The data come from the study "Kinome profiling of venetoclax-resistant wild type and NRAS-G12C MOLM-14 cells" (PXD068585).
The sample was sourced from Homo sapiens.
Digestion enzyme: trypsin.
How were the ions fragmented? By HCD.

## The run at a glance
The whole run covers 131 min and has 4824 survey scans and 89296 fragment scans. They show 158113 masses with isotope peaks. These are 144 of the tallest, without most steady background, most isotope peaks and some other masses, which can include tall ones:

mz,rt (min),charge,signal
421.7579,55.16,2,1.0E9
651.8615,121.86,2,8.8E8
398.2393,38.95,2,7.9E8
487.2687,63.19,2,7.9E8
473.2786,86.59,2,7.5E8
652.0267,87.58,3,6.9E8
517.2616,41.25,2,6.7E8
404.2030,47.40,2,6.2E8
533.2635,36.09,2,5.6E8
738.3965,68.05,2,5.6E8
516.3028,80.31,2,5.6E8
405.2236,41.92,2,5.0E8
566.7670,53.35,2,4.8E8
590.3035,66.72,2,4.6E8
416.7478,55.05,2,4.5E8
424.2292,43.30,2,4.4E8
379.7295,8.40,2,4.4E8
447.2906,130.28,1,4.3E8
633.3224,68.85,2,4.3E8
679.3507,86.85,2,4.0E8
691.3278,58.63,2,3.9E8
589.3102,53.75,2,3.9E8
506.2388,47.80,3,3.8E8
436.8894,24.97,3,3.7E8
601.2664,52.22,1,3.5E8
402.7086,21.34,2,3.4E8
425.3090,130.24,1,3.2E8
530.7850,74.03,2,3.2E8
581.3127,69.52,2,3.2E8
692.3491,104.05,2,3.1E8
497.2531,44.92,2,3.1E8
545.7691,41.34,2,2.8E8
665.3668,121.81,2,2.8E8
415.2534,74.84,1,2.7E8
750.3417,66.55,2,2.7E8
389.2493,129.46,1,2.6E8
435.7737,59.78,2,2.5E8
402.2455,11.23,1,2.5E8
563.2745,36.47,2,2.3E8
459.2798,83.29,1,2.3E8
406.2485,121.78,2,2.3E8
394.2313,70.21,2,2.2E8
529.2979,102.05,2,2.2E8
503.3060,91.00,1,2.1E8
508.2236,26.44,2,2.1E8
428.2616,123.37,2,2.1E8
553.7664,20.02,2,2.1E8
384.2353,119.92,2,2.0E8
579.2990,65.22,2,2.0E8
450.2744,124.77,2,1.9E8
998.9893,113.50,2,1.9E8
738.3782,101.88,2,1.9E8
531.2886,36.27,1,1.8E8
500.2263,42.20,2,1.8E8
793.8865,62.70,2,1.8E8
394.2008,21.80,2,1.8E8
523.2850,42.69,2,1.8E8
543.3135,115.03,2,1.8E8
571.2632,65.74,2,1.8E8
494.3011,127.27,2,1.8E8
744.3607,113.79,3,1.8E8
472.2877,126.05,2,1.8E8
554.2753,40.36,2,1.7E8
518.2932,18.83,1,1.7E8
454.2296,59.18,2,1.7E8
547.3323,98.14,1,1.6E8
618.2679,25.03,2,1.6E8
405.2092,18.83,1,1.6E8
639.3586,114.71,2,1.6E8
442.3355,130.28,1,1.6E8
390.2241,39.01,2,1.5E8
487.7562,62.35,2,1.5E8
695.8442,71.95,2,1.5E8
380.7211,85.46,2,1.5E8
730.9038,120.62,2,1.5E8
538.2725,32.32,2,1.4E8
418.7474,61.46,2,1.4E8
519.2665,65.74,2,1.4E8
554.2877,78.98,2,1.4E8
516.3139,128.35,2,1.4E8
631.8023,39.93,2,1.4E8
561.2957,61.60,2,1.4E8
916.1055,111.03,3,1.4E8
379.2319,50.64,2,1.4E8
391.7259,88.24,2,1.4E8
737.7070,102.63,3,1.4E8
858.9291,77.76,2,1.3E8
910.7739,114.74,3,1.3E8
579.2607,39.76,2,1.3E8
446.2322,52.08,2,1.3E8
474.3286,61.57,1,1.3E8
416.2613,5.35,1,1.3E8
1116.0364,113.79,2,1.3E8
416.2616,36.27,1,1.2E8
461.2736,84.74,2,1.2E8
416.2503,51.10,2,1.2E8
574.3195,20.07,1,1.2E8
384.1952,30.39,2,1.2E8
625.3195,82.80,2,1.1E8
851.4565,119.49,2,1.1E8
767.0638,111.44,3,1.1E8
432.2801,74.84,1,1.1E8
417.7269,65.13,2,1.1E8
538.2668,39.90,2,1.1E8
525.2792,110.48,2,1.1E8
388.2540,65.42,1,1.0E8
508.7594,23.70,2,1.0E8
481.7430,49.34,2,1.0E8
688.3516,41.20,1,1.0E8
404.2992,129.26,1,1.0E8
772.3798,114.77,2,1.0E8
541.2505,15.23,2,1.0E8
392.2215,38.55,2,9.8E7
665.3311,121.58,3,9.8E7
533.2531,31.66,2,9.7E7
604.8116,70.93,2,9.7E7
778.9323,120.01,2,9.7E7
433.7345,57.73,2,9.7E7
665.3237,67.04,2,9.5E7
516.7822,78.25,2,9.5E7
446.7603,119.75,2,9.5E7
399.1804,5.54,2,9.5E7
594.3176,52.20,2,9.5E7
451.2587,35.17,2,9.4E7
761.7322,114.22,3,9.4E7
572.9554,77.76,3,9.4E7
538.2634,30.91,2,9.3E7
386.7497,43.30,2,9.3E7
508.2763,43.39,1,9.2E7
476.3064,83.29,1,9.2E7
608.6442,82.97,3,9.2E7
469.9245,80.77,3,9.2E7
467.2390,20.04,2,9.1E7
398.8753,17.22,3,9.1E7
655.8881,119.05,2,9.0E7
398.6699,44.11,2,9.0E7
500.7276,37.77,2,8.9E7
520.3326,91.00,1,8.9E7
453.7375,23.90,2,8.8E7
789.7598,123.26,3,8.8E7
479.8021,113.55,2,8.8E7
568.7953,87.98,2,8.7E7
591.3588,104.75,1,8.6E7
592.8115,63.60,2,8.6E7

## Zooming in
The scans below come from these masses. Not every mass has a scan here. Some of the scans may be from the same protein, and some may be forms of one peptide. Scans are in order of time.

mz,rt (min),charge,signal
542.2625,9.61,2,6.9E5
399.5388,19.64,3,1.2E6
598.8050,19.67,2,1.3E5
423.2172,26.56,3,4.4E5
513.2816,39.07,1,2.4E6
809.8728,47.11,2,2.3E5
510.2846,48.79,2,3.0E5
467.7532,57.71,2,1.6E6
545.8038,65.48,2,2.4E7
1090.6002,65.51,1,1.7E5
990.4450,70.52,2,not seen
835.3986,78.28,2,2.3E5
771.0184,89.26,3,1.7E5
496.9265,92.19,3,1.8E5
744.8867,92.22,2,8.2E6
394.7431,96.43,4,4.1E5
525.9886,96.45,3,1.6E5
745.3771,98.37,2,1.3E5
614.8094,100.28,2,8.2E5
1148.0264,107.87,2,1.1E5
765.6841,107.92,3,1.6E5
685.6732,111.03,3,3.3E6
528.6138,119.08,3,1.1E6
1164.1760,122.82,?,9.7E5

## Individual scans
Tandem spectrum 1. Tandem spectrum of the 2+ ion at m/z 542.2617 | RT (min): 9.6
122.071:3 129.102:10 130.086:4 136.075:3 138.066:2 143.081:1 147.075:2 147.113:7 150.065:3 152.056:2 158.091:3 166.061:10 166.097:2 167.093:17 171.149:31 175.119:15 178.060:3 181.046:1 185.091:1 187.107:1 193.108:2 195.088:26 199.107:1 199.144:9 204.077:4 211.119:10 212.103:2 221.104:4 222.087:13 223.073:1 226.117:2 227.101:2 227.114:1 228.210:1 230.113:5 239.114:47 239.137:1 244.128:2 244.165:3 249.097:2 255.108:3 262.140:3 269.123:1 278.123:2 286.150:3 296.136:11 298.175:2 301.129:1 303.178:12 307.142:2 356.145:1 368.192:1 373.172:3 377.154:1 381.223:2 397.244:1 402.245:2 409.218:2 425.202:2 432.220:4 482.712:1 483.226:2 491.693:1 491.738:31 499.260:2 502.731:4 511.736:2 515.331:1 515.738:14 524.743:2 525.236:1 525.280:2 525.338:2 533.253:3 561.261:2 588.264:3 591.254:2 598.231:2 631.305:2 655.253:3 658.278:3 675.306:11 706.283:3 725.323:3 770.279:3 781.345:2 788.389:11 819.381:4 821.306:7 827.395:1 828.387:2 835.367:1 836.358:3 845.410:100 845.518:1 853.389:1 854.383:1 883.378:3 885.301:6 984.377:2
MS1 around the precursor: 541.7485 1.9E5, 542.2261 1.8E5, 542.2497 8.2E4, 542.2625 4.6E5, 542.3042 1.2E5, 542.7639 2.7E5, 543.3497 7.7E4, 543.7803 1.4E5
Suggested sequence: THGLNEEQR, 99%
Marked peaks: 158.091 is y1-NH3, 167.093 is internal-HG-CO, 175.119 is y1, 195.088 is internal-HG, 211.119 is a2, 221.104 is b2-H2O, 239.114 is b2, 278.123 is b3-H2O, 286.150 is y2-NH3, 296.136 is b3, 303.178 is y2, 381.223 is a4, 409.218 is b4, 432.220 is y3, 483.226 is y8-NH3++, 491.738 is y8++, 533.253 is precursor-H2O++, 561.261 is y4, 658.278 is y5-NH3, 675.306 is y5, 781.345 is b7, 788.389 is y6, 827.395 is y7-H2O, 828.387 is y7-NH3, 845.410 is y7

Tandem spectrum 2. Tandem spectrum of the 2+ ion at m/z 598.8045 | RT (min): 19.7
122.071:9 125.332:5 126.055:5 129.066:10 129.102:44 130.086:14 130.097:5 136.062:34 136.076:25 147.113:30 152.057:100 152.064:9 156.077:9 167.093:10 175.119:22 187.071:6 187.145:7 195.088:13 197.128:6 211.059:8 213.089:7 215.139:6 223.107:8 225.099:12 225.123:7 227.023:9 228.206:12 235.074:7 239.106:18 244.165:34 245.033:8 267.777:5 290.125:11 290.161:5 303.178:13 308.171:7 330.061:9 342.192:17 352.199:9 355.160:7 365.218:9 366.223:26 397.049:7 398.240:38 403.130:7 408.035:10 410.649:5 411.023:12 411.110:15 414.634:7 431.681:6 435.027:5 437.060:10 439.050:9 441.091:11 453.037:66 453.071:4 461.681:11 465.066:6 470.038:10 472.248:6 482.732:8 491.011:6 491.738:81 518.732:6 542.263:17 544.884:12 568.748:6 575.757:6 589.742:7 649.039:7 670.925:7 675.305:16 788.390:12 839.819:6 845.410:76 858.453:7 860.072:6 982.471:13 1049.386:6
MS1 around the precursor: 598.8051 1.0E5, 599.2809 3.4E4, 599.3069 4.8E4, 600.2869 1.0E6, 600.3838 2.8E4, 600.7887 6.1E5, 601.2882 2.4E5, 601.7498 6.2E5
Relative to scan 1, this peptide measures about 113.09 Da heavier. The peaks in common include scan 1's y1, y2, y5, y6, y7 and y8++. Shifted by that mass: that scan's b2 to 352.199 (b3 here).
Suggested sequence: LTHGLNEEQR, 99%
Marked peaks: 175.119 is y1, 187.145 is a2, 197.128 is b2-H2O, 215.139 is b2, 303.178 is y2, 308.171 is internal-HGL, 352.199 is b3, 482.732 is y8-H2O++, 491.738 is y8++, 542.263 is y9++, 675.305 is y5, 788.390 is y6, 845.410 is y7, 982.471 is y8

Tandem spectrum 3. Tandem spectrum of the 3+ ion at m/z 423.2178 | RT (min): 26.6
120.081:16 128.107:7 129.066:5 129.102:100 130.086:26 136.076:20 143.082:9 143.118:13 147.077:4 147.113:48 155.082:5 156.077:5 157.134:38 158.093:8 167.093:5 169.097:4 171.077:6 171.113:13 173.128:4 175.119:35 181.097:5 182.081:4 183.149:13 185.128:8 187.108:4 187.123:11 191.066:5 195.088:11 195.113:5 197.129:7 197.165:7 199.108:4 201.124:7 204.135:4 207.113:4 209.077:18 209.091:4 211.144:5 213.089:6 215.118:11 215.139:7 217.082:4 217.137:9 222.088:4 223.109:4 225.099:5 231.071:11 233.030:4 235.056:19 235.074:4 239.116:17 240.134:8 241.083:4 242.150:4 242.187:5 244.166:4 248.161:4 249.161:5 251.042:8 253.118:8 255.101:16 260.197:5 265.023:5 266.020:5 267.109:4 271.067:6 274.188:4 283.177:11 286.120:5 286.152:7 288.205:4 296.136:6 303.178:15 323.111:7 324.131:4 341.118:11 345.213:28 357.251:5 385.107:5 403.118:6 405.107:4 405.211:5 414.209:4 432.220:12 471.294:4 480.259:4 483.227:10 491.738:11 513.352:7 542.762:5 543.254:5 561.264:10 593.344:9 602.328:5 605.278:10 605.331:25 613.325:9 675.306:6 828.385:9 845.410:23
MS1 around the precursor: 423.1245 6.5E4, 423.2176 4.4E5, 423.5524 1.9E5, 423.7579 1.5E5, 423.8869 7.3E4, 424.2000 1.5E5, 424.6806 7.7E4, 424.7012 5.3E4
Against scan 2, the neutral mass is about 71.04 Da heavier. Recurring here: that scan's y1, y2, y5, y7 and y8++.
Suggested sequence: ALTHGLNEEQR, 99%
Marked peaks: 157.134 is a2, 158.093 is y1-NH3, 175.119 is y1, 185.128 is b2, 286.152 is y2-NH3, 296.136 is internal-THG, 303.178 is y2, 414.209 is y3-H2O, 432.220 is y3, 480.259 is b5, 483.227 is y8-NH3++, 491.738 is y8++, 543.254 is y4-H2O, 561.264 is y4, 593.344 is b6, 675.306 is y5, 828.385 is y7-NH3, 845.410 is y7

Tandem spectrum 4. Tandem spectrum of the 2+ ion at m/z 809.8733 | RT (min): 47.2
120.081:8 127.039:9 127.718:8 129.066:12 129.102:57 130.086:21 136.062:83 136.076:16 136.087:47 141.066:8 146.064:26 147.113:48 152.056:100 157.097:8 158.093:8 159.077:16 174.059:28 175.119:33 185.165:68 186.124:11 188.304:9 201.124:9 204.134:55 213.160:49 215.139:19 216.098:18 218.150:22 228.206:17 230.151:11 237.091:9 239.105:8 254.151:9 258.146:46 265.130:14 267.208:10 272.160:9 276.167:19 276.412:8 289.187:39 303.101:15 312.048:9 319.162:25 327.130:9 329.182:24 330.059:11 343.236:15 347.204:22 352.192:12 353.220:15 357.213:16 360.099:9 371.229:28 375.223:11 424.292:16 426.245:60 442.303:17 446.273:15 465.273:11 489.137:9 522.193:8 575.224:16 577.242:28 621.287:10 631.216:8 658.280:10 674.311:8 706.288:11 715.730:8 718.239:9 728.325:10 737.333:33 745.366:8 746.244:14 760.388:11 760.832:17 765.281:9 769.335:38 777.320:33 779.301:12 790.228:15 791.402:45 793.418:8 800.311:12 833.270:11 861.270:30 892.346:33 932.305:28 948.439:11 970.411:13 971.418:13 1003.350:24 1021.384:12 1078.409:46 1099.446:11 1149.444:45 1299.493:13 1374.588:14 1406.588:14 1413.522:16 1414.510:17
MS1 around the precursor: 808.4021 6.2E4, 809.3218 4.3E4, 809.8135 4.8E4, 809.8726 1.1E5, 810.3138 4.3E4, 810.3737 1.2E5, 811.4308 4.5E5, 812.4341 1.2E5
Suggested sequence: VLTGVAGEDAEC[Trioxidation]HAAK, 90%
Marked peaks: 129.102 is y1-H2O, 130.086 is y1-NH3, 147.113 is y1, 185.165 is a2, 201.124 is y2-NH3, 213.160 is b2, 218.150 is y2, 258.146 is internal-TGV, 272.160 is y3-NH3, 289.187 is y3, 329.182 is internal-TGVA, 343.236 is a4, 353.220 is b4-H2O, 360.099 is internal-C[Trioxidation]HA, 371.229 is b4, 426.245 is y4, 489.137 is internal-AEC[Trioxidation]H, 575.224 is y11++, 577.242 is y5, 706.288 is y6, 777.320 is y7, 892.346 is y8, 1021.384 is y9, 1078.409 is y10, 1149.444 is y11, 1406.588 is y14

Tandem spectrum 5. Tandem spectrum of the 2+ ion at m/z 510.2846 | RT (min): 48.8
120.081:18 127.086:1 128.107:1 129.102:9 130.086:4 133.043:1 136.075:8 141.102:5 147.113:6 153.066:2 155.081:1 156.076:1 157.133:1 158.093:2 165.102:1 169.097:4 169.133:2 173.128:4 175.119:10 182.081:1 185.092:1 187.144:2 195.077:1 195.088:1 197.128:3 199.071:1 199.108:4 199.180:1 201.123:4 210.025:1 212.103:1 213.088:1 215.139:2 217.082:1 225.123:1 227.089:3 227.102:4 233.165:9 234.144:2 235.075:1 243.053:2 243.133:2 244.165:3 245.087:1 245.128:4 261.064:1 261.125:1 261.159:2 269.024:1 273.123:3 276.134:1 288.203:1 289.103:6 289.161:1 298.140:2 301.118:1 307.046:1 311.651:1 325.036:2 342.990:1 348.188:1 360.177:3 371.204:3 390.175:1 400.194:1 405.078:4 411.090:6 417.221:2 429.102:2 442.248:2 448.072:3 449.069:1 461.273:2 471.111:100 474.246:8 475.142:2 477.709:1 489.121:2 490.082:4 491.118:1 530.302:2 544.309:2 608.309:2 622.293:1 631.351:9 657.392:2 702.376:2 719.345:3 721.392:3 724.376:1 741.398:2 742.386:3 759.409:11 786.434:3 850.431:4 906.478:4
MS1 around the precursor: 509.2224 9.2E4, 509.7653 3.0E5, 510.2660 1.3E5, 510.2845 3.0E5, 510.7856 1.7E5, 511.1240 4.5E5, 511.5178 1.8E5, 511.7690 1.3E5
Suggested sequence: IFQTIQNR, 99%
Marked peaks: 120.081 is Imm-F, 158.093 is y1-NH3, 175.119 is y1, 233.165 is a2, 261.159 is b2, 289.161 is y2, 371.204 is b3-H2O, 400.194 is y3-NH3, 417.221 is y3, 530.302 is y4, 631.351 is y5, 741.398 is y6-H2O, 742.386 is y6-NH3, 759.409 is y6, 906.478 is y7

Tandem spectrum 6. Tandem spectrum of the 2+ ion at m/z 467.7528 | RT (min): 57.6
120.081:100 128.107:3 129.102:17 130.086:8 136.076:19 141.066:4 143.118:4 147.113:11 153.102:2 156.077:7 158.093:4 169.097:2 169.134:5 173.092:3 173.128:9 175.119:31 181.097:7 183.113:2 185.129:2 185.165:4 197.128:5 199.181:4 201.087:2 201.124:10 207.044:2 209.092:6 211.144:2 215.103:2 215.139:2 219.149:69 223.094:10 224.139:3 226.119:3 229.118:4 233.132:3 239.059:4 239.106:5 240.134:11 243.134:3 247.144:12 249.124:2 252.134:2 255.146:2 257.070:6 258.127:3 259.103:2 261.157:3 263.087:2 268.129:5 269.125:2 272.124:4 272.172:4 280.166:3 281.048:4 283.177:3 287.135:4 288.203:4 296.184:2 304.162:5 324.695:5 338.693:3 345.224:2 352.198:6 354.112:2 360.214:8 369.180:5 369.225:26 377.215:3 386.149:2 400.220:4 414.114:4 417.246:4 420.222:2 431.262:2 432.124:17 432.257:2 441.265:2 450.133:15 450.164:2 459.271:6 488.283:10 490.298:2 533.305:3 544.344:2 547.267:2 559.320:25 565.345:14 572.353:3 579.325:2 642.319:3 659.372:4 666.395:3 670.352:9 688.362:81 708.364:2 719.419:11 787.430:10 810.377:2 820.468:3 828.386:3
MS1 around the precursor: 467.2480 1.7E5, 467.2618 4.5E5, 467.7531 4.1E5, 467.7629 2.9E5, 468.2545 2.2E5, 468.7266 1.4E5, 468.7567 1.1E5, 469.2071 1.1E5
Suggested sequence: FVEAALER, 99%
Marked peaks: 120.081 is Imm-F, 158.093 is y1-NH3, 173.092 is internal-EA-CO, 175.119 is y1, 185.129 is internal-AL, 201.087 is internal-EA, 201.124 is internal-VE-CO, 215.139 is internal-LE-CO, 219.149 is a2, 229.118 is internal-VE, 243.134 is internal-LE, 247.144 is b2, 272.124 is internal-EAA, 280.166 is y5++, 287.135 is y2-NH3, 304.162 is y2, 400.220 is y3-NH3, 417.246 is y3, 488.283 is y4, 559.320 is y5, 670.352 is y6-H2O, 688.362 is y6, 787.430 is y7

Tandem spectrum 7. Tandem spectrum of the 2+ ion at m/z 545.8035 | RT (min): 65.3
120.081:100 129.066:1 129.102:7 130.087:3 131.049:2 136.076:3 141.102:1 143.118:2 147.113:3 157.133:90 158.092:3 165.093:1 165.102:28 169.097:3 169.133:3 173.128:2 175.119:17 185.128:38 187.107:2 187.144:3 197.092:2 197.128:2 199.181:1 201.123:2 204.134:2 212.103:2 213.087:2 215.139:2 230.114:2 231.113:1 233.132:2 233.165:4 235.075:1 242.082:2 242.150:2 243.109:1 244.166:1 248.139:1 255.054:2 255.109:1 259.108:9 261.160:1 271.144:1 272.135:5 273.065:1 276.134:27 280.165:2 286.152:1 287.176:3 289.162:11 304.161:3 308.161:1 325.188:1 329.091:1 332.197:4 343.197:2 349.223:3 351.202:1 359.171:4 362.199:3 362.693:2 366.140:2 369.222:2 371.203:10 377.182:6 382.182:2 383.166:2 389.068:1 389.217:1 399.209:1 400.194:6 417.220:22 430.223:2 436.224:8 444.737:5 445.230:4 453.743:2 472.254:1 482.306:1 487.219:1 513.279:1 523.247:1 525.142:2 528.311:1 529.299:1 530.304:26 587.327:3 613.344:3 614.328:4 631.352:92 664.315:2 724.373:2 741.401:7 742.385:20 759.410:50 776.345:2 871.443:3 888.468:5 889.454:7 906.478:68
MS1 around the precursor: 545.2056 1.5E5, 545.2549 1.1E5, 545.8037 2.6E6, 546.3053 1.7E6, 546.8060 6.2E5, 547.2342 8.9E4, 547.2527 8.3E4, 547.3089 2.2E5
Compared with scan 5, this peptide measures about 71.04 Da heavier. The peaks in common include scan 5's y1, y2, y3, y4, y5, y6 and y7. Moved by the same mass: that scan's b2 to 332.197 (b3 here).
Suggested sequence: AIFQTIQNR, 99%
Marked peaks: 120.081 is Imm-F, 157.133 is a2, 158.092 is y1-NH3, 175.119 is y1, 185.128 is b2, 187.144 is internal-TI-CO, 197.128 is internal-TI-H2O, 212.103 is internal-QT-H2O, 215.139 is internal-TI, 230.114 is internal-QT, 233.165 is internal-IF-CO, 242.150 is internal-IQ, 243.109 is internal-QN, 248.139 is internal-FQ-CO, 261.160 is internal-IF, 272.135 is y2-NH3, 276.134 is internal-FQ, 289.162 is y2, 325.188 is internal-QTI-H2O, 332.197 is b3, 343.197 is internal-QTI, 359.171 is internal-FQT-H2O, 371.203 is y6-H2O++, 377.182 is internal-FQT, 389.217 is internal-IFQ, 399.209 is y3-H2O, 400.194 is y3-NH3, 417.220 is y3, 444.737 is y7-H2O++, 445.230 is y7-NH3++, 453.743 is y7++, 513.279 is y4-NH3, 530.304 is y4, 613.344 is y5-H2O, 614.328 is y5-NH3, 631.352 is y5, 741.401 is y6-H2O, 742.385 is y6-NH3, 759.410 is y6, 888.468 is y7-H2O, 889.454 is y7-NH3, 906.478 is y7

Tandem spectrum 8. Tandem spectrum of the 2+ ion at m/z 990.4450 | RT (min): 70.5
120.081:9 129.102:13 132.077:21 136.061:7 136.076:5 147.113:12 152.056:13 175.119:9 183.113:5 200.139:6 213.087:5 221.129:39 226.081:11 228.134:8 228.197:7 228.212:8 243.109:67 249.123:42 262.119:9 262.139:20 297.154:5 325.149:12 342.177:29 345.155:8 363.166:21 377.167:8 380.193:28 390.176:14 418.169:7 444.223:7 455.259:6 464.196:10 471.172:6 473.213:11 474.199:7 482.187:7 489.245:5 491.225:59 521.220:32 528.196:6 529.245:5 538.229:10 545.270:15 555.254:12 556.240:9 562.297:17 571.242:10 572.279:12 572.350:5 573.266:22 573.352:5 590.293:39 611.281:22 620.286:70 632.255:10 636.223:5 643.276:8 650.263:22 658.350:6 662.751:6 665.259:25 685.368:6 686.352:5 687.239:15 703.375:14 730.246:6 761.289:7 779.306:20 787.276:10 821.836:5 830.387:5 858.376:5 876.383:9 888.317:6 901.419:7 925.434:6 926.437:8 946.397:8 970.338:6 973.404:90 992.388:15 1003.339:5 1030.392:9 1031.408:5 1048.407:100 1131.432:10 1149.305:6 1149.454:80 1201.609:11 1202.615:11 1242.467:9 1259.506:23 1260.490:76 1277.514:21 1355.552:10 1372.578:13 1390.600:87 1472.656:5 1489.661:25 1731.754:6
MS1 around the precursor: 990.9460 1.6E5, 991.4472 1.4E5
Suggested sequence: TFNQVIQTGPDEEGSDDK, 99%
Marked peaks: 120.081 is Imm-F, 129.102 is y1-H2O, 147.113 is y1, 200.139 is internal-QV-CO, 213.087 is internal-PD, 221.129 is a2, 228.134 is internal-QV, 243.109 is internal-NQ, 249.123 is b2, 262.119 is internal-FN, 262.139 is y2, 342.177 is internal-NQV, 345.155 is b3-H2O, 363.166 is b3, 377.167 is y3, 390.176 is internal-FNQ, 455.259 is internal-NQVI, 464.196 is y4, 471.172 is internal-PDEE, 473.213 is b4-H2O, 474.199 is b4-NH3, 489.245 is internal-FNQV, 491.225 is b4, 521.220 is y5, 528.196 is internal-PDEEG, 562.297 is a5, 572.279 is b5-H2O, 573.266 is b5-NH3, 590.293 is b5, 632.255 is y6-H2O, 650.263 is y6, 685.368 is b6-H2O, 686.352 is b6-NH3, 703.375 is b6, 761.289 is y7-H2O, 779.306 is y7, 1030.392 is y10-H2O, 1048.407 is y10, 1149.454 is y11, 1259.506 is y12-H2O, 1260.490 is y12-NH3, 1277.514 is y12, 1372.578 is y13-H2O, 1390.600 is y13, 1489.661 is y14, 1731.754 is y16

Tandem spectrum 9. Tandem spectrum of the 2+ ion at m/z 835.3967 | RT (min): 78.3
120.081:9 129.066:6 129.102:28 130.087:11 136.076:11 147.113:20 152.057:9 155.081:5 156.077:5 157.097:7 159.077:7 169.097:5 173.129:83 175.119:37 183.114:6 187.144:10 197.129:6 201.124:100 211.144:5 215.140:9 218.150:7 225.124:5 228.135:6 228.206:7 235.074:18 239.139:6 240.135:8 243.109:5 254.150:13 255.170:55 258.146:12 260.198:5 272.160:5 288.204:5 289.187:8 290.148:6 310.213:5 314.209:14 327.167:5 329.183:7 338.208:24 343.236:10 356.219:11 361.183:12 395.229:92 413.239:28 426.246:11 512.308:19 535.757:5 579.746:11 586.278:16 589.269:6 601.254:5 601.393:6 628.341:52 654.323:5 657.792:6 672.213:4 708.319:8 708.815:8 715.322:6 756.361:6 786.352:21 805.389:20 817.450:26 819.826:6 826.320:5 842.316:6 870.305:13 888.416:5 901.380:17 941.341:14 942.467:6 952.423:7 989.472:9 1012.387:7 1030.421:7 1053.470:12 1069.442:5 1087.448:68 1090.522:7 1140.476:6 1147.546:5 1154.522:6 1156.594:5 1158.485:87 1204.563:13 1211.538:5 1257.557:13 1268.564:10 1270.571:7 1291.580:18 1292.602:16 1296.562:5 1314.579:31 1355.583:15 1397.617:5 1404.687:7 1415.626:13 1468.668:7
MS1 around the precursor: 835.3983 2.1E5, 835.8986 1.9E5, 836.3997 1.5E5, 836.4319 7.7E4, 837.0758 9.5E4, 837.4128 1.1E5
Compared with scan 4, the neutral mass is about 51.05 Da heavier. Shared peaks include that scan's y1, y2, y3 and y4.
Suggested sequence: [Acetyl]-VLTGVAGEDAEC[Carbamidomethyl]HAAK, 85% / something unlisted, 15%
Marked peaks: 129.066 is internal-AG, 129.102 is y1-H2O, 130.087 is y1-NH3, 147.113 is y1, 157.097 is internal-GV, 159.077 is internal-TG, 187.144 is internal-LT-CO, 197.129 is internal-LT-H2O, 201.124 is y2-NH3, 215.140 is internal-LT, 218.150 is y2, 228.135 is internal-GVA, 240.135 is internal-TGV-H2O, 255.170 is b2, 258.146 is internal-TGV, 272.160 is y3-NH3, 289.187 is y3, 329.183 is internal-TGVA, 338.208 is b3-H2O, 356.219 is b3, 395.229 is b4-H2O, 413.239 is b4, 426.246 is y4, 512.308 is b5, 579.746 is y11++, 586.278 is y5, 657.792 is y13++, 708.319 is y14++, 708.815 is y14++ 13C, 715.322 is y6, 786.352 is y7, 901.380 is y8, 1030.421 is y9, 1069.442 is y10-H2O, 1087.448 is y10, 1140.476 is y11-H2O, 1158.485 is y11, 1257.557 is y12, 1296.562 is y13-H2O, 1314.579 is y13, 1397.617 is y14-H2O, 1415.626 is y14

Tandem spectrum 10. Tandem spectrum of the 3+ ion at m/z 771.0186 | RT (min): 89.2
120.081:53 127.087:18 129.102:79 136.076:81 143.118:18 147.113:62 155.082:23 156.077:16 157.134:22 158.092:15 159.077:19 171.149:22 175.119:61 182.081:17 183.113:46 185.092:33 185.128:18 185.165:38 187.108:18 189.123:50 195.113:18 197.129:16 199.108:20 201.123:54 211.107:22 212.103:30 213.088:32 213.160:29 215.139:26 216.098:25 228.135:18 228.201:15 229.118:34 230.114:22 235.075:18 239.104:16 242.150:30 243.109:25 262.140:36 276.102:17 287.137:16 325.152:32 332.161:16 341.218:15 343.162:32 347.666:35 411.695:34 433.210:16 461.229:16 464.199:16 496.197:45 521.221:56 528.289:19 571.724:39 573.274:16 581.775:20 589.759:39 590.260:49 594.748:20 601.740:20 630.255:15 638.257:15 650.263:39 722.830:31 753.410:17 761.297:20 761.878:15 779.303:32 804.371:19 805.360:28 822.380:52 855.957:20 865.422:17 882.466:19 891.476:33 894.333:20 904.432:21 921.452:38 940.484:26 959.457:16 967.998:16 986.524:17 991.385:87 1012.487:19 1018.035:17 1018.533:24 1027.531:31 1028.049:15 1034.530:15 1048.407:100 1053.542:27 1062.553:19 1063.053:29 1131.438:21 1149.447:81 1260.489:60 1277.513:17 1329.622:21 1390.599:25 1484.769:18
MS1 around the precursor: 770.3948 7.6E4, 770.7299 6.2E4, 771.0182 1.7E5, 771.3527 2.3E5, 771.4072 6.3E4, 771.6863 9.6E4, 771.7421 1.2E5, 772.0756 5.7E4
Against scan 8, this peptide measures about 331.16 Da heavier. The peaks in common include scan 8's y4, y5, y6, y7, y10, y11, y12 and y13. Moved by the same mass: scan 8's b4 to 822.380 (b7 here), b5 to 921.452 (b8 here), b6 to 1034.530 (b9 here).
Suggested sequence: LAM[Oxidation]TFNQVIQTGPDEEGSDDK, 99%
Marked peaks: 120.081 is Imm-F, 129.102 is y1-H2O, 147.113 is y1, 157.134 is a2, 185.128 is b2, 262.140 is y2, 287.137 is internal-QTG, 332.161 is b3, 341.218 is internal-QVI, 433.210 is b4, 464.199 is y4, 496.197 is y9++, 521.221 is y5, 630.255 is y12-H2O++, 650.263 is y6, 761.297 is y7-H2O, 779.303 is y7, 804.371 is b7-H2O, 805.360 is b7-NH3, 822.380 is b7, 894.333 is y8, 904.432 is b8-NH3, 921.452 is b8, 991.385 is y9, 1034.530 is b9, 1048.407 is y10, 1131.438 is y11-H2O, 1149.447 is y11, 1260.489 is y12-NH3, 1277.513 is y12, 1390.599 is y13

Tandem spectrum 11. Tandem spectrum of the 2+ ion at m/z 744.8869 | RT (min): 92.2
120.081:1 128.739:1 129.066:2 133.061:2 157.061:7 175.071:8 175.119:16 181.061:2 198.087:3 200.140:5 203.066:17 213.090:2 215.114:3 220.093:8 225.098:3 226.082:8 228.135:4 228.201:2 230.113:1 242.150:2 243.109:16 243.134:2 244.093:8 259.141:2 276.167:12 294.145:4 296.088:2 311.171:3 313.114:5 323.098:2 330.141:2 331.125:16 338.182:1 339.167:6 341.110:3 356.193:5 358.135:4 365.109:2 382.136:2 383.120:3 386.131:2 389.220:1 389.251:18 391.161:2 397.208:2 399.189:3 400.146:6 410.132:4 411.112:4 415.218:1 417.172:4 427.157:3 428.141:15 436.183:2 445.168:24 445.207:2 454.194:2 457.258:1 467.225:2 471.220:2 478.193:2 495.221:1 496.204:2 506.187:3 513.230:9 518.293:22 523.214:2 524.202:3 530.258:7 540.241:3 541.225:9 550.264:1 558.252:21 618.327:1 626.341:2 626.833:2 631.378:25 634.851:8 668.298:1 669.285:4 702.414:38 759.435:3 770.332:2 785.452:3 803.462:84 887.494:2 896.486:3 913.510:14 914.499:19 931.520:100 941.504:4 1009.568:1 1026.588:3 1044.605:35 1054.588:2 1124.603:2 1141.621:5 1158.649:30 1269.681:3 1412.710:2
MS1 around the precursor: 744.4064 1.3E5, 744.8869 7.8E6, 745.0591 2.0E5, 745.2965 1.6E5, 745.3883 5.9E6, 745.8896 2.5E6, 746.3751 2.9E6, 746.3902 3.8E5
Suggested sequence: SDQNLQTALELTR, 99%
Marked peaks: 175.071 is a2, 175.119 is y1, 200.140 is internal-NL-CO, 203.066 is b2, 215.114 is internal-QN-CO, 228.135 is internal-NL, 230.113 is internal-QT, 242.150 is internal-LQ, 243.109 is internal-QN, 243.134 is internal-LE, 244.093 is internal-DQ, 259.141 is y2-NH3, 276.167 is y2, 313.114 is b3-H2O, 331.125 is b3, 356.193 is internal-QNL, 358.135 is internal-DQN, 389.251 is y3, 415.218 is internal-TALE, 417.172 is a4, 427.157 is b4-H2O, 428.141 is b4-NH3, 445.168 is b4, 457.258 is y8-H2O++, 471.220 is internal-DQNL, 518.293 is y4, 530.258 is a5, 540.241 is b5-H2O, 541.225 is b5-NH3, 558.252 is b5, 631.378 is y5, 634.851 is y11-H2O++, 668.298 is b6-H2O, 669.285 is b6-NH3, 702.414 is y6, 770.332 is b7-NH3, 785.452 is y7-H2O, 803.462 is y7, 913.510 is y8-H2O, 914.499 is y8-NH3, 931.520 is y8, 1026.588 is y9-H2O, 1044.605 is y9, 1141.621 is y10-NH3, 1158.649 is y10, 1269.681 is y11-NH3

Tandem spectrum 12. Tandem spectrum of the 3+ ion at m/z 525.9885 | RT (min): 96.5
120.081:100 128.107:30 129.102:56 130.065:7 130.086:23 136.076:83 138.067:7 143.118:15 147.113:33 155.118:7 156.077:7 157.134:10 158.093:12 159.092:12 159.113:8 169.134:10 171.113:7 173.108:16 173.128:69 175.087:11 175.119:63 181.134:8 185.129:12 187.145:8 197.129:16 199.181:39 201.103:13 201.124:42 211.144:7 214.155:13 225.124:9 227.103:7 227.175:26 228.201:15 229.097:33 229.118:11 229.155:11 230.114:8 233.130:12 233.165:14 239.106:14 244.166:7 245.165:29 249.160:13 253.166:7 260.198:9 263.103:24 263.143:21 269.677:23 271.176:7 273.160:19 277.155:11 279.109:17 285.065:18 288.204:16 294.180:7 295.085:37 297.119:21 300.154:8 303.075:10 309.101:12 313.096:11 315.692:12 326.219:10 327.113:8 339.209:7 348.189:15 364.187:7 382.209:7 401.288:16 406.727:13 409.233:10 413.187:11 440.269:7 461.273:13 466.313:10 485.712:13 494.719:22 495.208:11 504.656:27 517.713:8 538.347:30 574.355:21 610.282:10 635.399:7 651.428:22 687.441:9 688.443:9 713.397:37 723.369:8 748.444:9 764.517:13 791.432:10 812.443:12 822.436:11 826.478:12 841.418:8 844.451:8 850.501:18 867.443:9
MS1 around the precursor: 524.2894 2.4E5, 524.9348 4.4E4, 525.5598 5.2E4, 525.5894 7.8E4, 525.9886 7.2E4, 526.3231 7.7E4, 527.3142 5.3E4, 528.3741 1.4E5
Suggested sequence: IRPVM[Oxidation]QALLHIIR, 90%
Marked peaks: 158.093 is y1-NH3, 175.119 is y1, 253.166 is b2-NH3, 269.677 is y4++, 271.176 is y2-NH3, 288.204 is y2, 326.219 is y5++, 401.288 is y3, 406.727 is b7++, 466.313 is b4, 504.656 is precursor-CH4SO+++, 538.347 is y4, 651.428 is y5, 748.444 is b7-CH4SO, 764.517 is y6, 812.443 is b7

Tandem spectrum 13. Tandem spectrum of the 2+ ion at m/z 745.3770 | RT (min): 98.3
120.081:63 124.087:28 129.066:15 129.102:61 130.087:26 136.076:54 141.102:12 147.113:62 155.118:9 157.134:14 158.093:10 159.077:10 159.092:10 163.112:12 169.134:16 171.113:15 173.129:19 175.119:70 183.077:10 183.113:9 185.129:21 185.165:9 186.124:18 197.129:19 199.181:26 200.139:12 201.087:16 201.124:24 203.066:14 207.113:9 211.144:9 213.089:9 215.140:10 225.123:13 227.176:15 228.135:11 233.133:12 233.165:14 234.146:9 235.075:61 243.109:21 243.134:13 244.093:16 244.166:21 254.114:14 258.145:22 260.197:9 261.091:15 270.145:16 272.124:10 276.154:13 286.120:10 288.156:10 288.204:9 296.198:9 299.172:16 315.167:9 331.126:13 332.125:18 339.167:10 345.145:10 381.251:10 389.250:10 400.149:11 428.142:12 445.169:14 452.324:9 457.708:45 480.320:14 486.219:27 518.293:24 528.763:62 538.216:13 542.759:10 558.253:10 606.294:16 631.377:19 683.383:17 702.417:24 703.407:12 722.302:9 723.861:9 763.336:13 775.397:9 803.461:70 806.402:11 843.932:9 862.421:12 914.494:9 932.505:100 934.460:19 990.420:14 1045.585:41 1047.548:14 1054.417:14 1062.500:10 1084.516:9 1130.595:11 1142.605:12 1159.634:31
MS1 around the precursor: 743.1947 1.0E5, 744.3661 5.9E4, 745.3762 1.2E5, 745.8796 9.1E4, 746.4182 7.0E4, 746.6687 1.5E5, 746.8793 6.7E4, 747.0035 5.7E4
Compared with scan 11, this peptide measures about 0.98 Da heavier. Recurring here: scan 11's b4, b5, y1, y3, y4, y5, y6 and y7. Shifted by that mass: scan 11's y8 to 932.505, y9 to 1045.585, y10 to 1159.634.
Suggested sequence: SDQNLQ[Deamidated]TALELTR, 99%
Marked peaks: 158.093 is y1-NH3, 175.119 is y1, 203.066 is b2, 331.126 is b3, 389.250 is y3, 428.142 is b4-NH3, 445.169 is b4, 518.293 is y4, 558.253 is b5, 631.377 is y5, 702.417 is y6, 803.461 is y7, 914.494 is y8-H2O, 932.505 is y8, 1045.585 is y9, 1142.605 is y10-NH3, 1159.634 is y10

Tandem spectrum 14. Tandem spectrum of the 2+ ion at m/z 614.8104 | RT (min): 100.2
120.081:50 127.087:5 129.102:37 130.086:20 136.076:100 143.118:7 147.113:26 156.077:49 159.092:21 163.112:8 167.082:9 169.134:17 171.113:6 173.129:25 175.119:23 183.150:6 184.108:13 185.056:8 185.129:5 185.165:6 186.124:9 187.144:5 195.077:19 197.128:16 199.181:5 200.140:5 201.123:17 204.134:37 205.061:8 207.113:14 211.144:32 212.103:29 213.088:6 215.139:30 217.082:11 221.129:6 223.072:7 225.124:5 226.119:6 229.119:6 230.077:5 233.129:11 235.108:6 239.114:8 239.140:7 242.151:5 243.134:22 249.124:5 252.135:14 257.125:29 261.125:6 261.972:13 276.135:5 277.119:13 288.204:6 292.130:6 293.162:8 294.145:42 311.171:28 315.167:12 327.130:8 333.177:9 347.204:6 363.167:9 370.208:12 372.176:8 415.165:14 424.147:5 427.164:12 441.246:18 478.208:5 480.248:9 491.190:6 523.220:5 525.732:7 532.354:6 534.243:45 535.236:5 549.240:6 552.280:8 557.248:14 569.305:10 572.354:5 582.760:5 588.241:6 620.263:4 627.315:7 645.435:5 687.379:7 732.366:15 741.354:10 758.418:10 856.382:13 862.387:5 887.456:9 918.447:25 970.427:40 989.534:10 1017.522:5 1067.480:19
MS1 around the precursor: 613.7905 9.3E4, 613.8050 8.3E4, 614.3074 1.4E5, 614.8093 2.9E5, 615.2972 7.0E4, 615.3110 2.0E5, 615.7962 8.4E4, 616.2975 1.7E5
Suggested sequence: NPVWYQALTH, 99%
Marked peaks: 136.076 is Imm-Y, 156.077 is y1, 159.092 is Imm-W, 184.108 is a2, 195.077 is b2-NH3, 212.103 is b2, 239.114 is y2-H2O, 257.125 is y2, 293.162 is b3-H2O, 294.145 is b3-NH3, 311.171 is b3, 363.167 is internal-YQA, 370.208 is y3, 441.246 is y4, 478.208 is internal-WYQ, 552.280 is y5-NH3, 569.305 is y5, 732.366 is y6, 918.447 is y7, 1017.522 is y8

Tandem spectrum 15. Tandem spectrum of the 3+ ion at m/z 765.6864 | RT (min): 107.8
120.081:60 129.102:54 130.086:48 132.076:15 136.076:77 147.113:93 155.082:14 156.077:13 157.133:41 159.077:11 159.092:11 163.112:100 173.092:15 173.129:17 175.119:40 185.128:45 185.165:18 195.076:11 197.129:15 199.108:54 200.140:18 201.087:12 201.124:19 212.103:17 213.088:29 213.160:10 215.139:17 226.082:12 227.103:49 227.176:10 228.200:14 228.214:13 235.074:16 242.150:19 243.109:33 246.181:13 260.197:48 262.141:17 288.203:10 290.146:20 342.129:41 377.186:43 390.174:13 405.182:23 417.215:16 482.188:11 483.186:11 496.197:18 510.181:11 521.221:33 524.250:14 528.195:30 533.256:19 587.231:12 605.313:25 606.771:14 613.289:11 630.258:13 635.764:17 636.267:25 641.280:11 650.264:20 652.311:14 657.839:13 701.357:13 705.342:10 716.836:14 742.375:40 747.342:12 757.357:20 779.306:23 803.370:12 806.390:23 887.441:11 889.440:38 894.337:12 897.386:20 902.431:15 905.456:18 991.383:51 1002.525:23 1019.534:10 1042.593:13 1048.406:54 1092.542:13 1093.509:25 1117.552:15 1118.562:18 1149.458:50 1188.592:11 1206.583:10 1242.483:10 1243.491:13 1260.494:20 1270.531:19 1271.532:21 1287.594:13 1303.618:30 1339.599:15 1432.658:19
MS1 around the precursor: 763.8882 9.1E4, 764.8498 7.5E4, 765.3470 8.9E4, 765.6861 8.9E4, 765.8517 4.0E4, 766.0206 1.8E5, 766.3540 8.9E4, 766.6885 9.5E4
Compared with scan 10, this peptide measures about 16.00 Da lighter. The peaks in common include that scan's y5, y6, y7, y8, y9, y9++, y10 and y11. Shifted by that mass: scan 10's b4 to 417.215, b7 to 806.390, b8 to 905.456.
Suggested sequence: LAMTFNQVIQTGPDEEGSDDK, 99%
Marked peaks: 120.081 is Imm-F, 129.102 is y1-H2O, 130.086 is y1-NH3, 147.113 is y1, 157.133 is a2, 185.128 is b2, 262.141 is y2, 342.129 is internal-PDE, 417.215 is b4, 496.197 is y9++, 521.221 is y5, 528.195 is internal-PDEEG, 630.258 is y12-H2O++, 650.264 is y6, 779.306 is y7, 806.390 is b7, 887.441 is b8-H2O, 894.337 is y8, 905.456 is b8, 991.383 is y9, 1048.406 is y10, 1149.458 is y11, 1260.494 is y12-NH3

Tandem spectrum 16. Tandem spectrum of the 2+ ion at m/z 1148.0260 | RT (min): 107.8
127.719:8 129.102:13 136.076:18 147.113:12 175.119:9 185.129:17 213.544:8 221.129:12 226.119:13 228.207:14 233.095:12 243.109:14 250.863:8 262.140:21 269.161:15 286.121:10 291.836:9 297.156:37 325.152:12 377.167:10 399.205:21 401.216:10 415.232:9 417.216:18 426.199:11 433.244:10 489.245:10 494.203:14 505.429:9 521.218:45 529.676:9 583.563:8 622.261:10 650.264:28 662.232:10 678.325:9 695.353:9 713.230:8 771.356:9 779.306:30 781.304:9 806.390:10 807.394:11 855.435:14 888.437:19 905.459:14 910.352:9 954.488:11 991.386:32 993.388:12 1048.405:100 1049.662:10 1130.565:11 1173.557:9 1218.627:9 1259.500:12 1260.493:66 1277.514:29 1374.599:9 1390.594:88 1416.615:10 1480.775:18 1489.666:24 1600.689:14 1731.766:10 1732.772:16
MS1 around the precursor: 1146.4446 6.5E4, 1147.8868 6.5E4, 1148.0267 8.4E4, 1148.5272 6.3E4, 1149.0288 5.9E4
The same neutral mass as scan 15, at another charge and at about the same time. Shared peaks include scan 15's b8, y1, y2, y5, y6, y7, y9 and y10.
Suggested sequence: LAMTFNQVIQTGPDEEGSDDK, 99%
Marked peaks: 129.102 is y1-H2O, 147.113 is y1, 185.129 is b2, 233.095 is internal-MT, 243.109 is internal-NQ, 262.140 is y2, 377.167 is y3, 399.205 is b4-H2O, 417.216 is b4, 489.245 is internal-FNQV, 494.203 is internal-MTFN, 521.218 is y5, 650.264 is y6, 678.325 is b6, 779.306 is y7, 806.390 is b7, 807.394 is b7 13C, 888.437 is b8-NH3, 905.459 is b8, 991.386 is y9, 1048.405 is y10, 1259.500 is y12-H2O, 1260.493 is y12-NH3, 1277.514 is y12, 1390.594 is y13, 1489.666 is y14, 1600.689 is y15-NH3, 1731.766 is y16, 1732.772 is y16 13C

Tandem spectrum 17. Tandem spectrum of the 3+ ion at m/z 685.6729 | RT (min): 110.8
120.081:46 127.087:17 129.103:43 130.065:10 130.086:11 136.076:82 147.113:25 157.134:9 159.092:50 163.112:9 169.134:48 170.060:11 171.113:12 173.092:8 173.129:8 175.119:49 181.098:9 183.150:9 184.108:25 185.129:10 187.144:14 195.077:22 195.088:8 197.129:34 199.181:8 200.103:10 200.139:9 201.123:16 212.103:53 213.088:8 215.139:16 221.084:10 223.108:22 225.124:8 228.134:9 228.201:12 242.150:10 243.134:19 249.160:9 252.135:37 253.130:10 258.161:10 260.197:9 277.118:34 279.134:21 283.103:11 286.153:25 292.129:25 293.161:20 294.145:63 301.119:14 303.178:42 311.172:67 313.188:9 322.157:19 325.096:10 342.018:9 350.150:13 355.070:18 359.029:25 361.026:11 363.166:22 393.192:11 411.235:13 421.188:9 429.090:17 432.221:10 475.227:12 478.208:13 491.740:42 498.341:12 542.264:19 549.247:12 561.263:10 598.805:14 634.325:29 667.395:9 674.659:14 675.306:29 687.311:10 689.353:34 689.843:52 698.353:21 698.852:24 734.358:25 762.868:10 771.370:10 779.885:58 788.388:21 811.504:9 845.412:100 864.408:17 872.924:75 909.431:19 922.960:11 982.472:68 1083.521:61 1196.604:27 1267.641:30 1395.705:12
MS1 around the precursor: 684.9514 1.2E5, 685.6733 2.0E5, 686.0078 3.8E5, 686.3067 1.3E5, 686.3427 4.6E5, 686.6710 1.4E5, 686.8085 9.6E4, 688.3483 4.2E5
Relative to scan 3, the neutral mass is about 787.37 Da heavier. Shared peaks include scan 3's y1, y2, y3, y4, y5, y7 and y8++.
Suggested sequence: NPVWYQALTHGLNEEQR, 99%
Marked peaks: 136.076 is Imm-Y, 157.134 is internal-AL-CO, 159.092 is Imm-W, 169.134 is internal-PV-CO, 171.113 is internal-GL, 175.119 is y1, 184.108 is a2, 185.129 is internal-AL, 187.144 is internal-LT-CO, 195.077 is b2-NH3, 195.088 is internal-HG, 197.129 is internal-PV, 200.103 is internal-QA, 200.139 is internal-LN-CO, 212.103 is b2, 215.139 is internal-LT, 228.134 is internal-LN, 286.153 is y2-NH3, 292.129 is internal-YQ, 293.161 is b3-H2O, 294.145 is b3-NH3, 303.178 is y2, 311.172 is b3, 313.188 is internal-QAL, 322.157 is internal-WY-CO, 350.150 is internal-WY, 363.166 is internal-YQA, 432.221 is y3, 478.208 is internal-WYQ, 491.740 is y8++, 542.264 is y9++, 549.247 is internal-WYQA, 561.263 is y4, 598.805 is y10++, 675.306 is y5, 689.353 is y12-H2O++, 689.843 is y12-NH3++, 698.353 is y12++, 698.852 is y12++ 13C, 771.370 is y6-NH3, 779.885 is y13++, 845.412 is y7, 864.408 is y14-NH3++, 872.924 is y14++, 982.472 is y8, 1083.521 is y9, 1196.604 is y10, 1395.705 is y12

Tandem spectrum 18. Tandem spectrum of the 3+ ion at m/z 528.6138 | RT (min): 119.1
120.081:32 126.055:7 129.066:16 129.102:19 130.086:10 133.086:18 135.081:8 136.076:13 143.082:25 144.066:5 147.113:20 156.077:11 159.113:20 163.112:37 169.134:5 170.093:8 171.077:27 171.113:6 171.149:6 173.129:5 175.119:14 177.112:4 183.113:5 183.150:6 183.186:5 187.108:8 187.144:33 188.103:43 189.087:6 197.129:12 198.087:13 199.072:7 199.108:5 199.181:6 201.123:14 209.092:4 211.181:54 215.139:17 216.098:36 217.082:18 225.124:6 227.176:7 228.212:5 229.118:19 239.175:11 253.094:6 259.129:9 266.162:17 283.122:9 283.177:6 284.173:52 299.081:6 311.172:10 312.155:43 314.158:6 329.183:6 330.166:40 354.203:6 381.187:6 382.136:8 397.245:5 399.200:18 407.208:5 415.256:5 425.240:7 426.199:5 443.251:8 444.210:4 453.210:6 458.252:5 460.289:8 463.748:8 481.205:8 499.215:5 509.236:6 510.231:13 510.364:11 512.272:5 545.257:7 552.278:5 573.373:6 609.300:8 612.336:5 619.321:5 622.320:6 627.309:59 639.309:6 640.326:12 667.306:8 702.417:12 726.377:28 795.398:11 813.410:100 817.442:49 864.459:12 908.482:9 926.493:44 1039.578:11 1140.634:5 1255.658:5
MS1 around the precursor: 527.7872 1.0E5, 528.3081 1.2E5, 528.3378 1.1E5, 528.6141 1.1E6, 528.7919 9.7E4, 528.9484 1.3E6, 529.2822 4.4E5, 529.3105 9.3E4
Suggested sequence: NTIDTLLSVVEDHK, 99%
Marked peaks: 129.102 is y1-H2O, 130.086 is y1-NH3, 147.113 is y1, 159.113 is internal-SV-CO, 173.129 is internal-LS-CO, 183.113 is internal-LS-H2O, 187.108 is internal-SV, 187.144 is internal-TI-CO, 188.103 is a2, 189.087 is internal-DT-CO, 197.129 is internal-TI-H2O, 198.087 is b2-H2O, 199.072 is b2-NH3, 199.181 is internal-LL-CO, 201.123 is internal-LS, 215.139 is internal-TI, 216.098 is b2, 217.082 is internal-DT, 227.176 is internal-LL, 229.118 is internal-ID, 253.094 is internal-DH, 266.162 is y2-H2O, 284.173 is y2, 311.172 is b3-H2O, 312.155 is b3-NH3, 314.158 is y5++, 329.183 is b3, 330.166 is internal-TID, 381.187 is y3-H2O, 382.136 is internal-EDH, 399.200 is y3, 407.208 is y7++, 415.256 is internal-TLLS, 426.199 is b4-H2O, 443.251 is internal-IDTL, 444.210 is b4, 463.748 is y8++, 481.205 is internal-VEDH, 510.231 is y4-H2O, 545.257 is b5, 609.300 is y5-H2O, 619.321 is y11-H2O++, 627.309 is y5, 640.326 is b6-H2O, 726.377 is y6, 795.398 is y7-H2O, 813.410 is y7, 908.482 is y8-H2O, 926.493 is y8, 1039.578 is y9, 1140.634 is y10, 1255.658 is y11

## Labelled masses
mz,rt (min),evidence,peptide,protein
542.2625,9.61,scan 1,THGLNEEQR,IPO7
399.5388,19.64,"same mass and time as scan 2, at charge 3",LTHGLNEEQR,IPO7
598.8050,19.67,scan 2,LTHGLNEEQR,IPO7
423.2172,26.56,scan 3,ALTHGLNEEQR,IPO7
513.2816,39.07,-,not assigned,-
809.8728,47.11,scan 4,VLTGVAGEDAEC[Trioxidation]HAAK,IPO7
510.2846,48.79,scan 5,IFQTIQNR,IPO7
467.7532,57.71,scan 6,FVEAALER,IPO7
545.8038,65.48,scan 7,AIFQTIQNR,IPO7
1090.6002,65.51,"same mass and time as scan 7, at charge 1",AIFQTIQNR,IPO7
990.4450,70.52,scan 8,TFNQVIQTGPDEEGSDDK,IPO7
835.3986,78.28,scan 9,[Acetyl]-VLTGVAGEDAEC[Carbamidomethyl]HAAK,IPO7
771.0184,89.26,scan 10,LAM[Oxidation]TFNQVIQTGPDEEGSDDK,IPO7
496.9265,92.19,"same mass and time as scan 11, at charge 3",SDQNLQTALELTR,IPO7
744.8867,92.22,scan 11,SDQNLQTALELTR,IPO7
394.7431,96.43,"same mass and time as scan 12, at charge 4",IRPVM[Oxidation]QALLHIIR,IPO7
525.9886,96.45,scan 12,IRPVM[Oxidation]QALLHIIR,IPO7
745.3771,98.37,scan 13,SDQNLQ[Deamidated]TALELTR,IPO7
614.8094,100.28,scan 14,NPVWYQALTH,IPO7
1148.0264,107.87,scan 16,LAMTFNQVIQTGPDEEGSDDK,IPO7
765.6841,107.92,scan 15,LAMTFNQVIQTGPDEEGSDDK,IPO7
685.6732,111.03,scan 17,NPVWYQALTHGLNEEQR,IPO7
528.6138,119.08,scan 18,NTIDTLLSVVEDHK,IPO7
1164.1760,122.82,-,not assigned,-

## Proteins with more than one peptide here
- Scans 1, 2, 3, 4, 5, 6, 7, 8, 9, 10, 11, 12, 13, 14, 15, 16, 17 and 18: 14 peptides of Importin-7 (IPO7, O95373). These scans cover residues 490-502, 539-551, 584-604, 613-626, 725-740, 761-768 and 964-989 of its 1038 residues.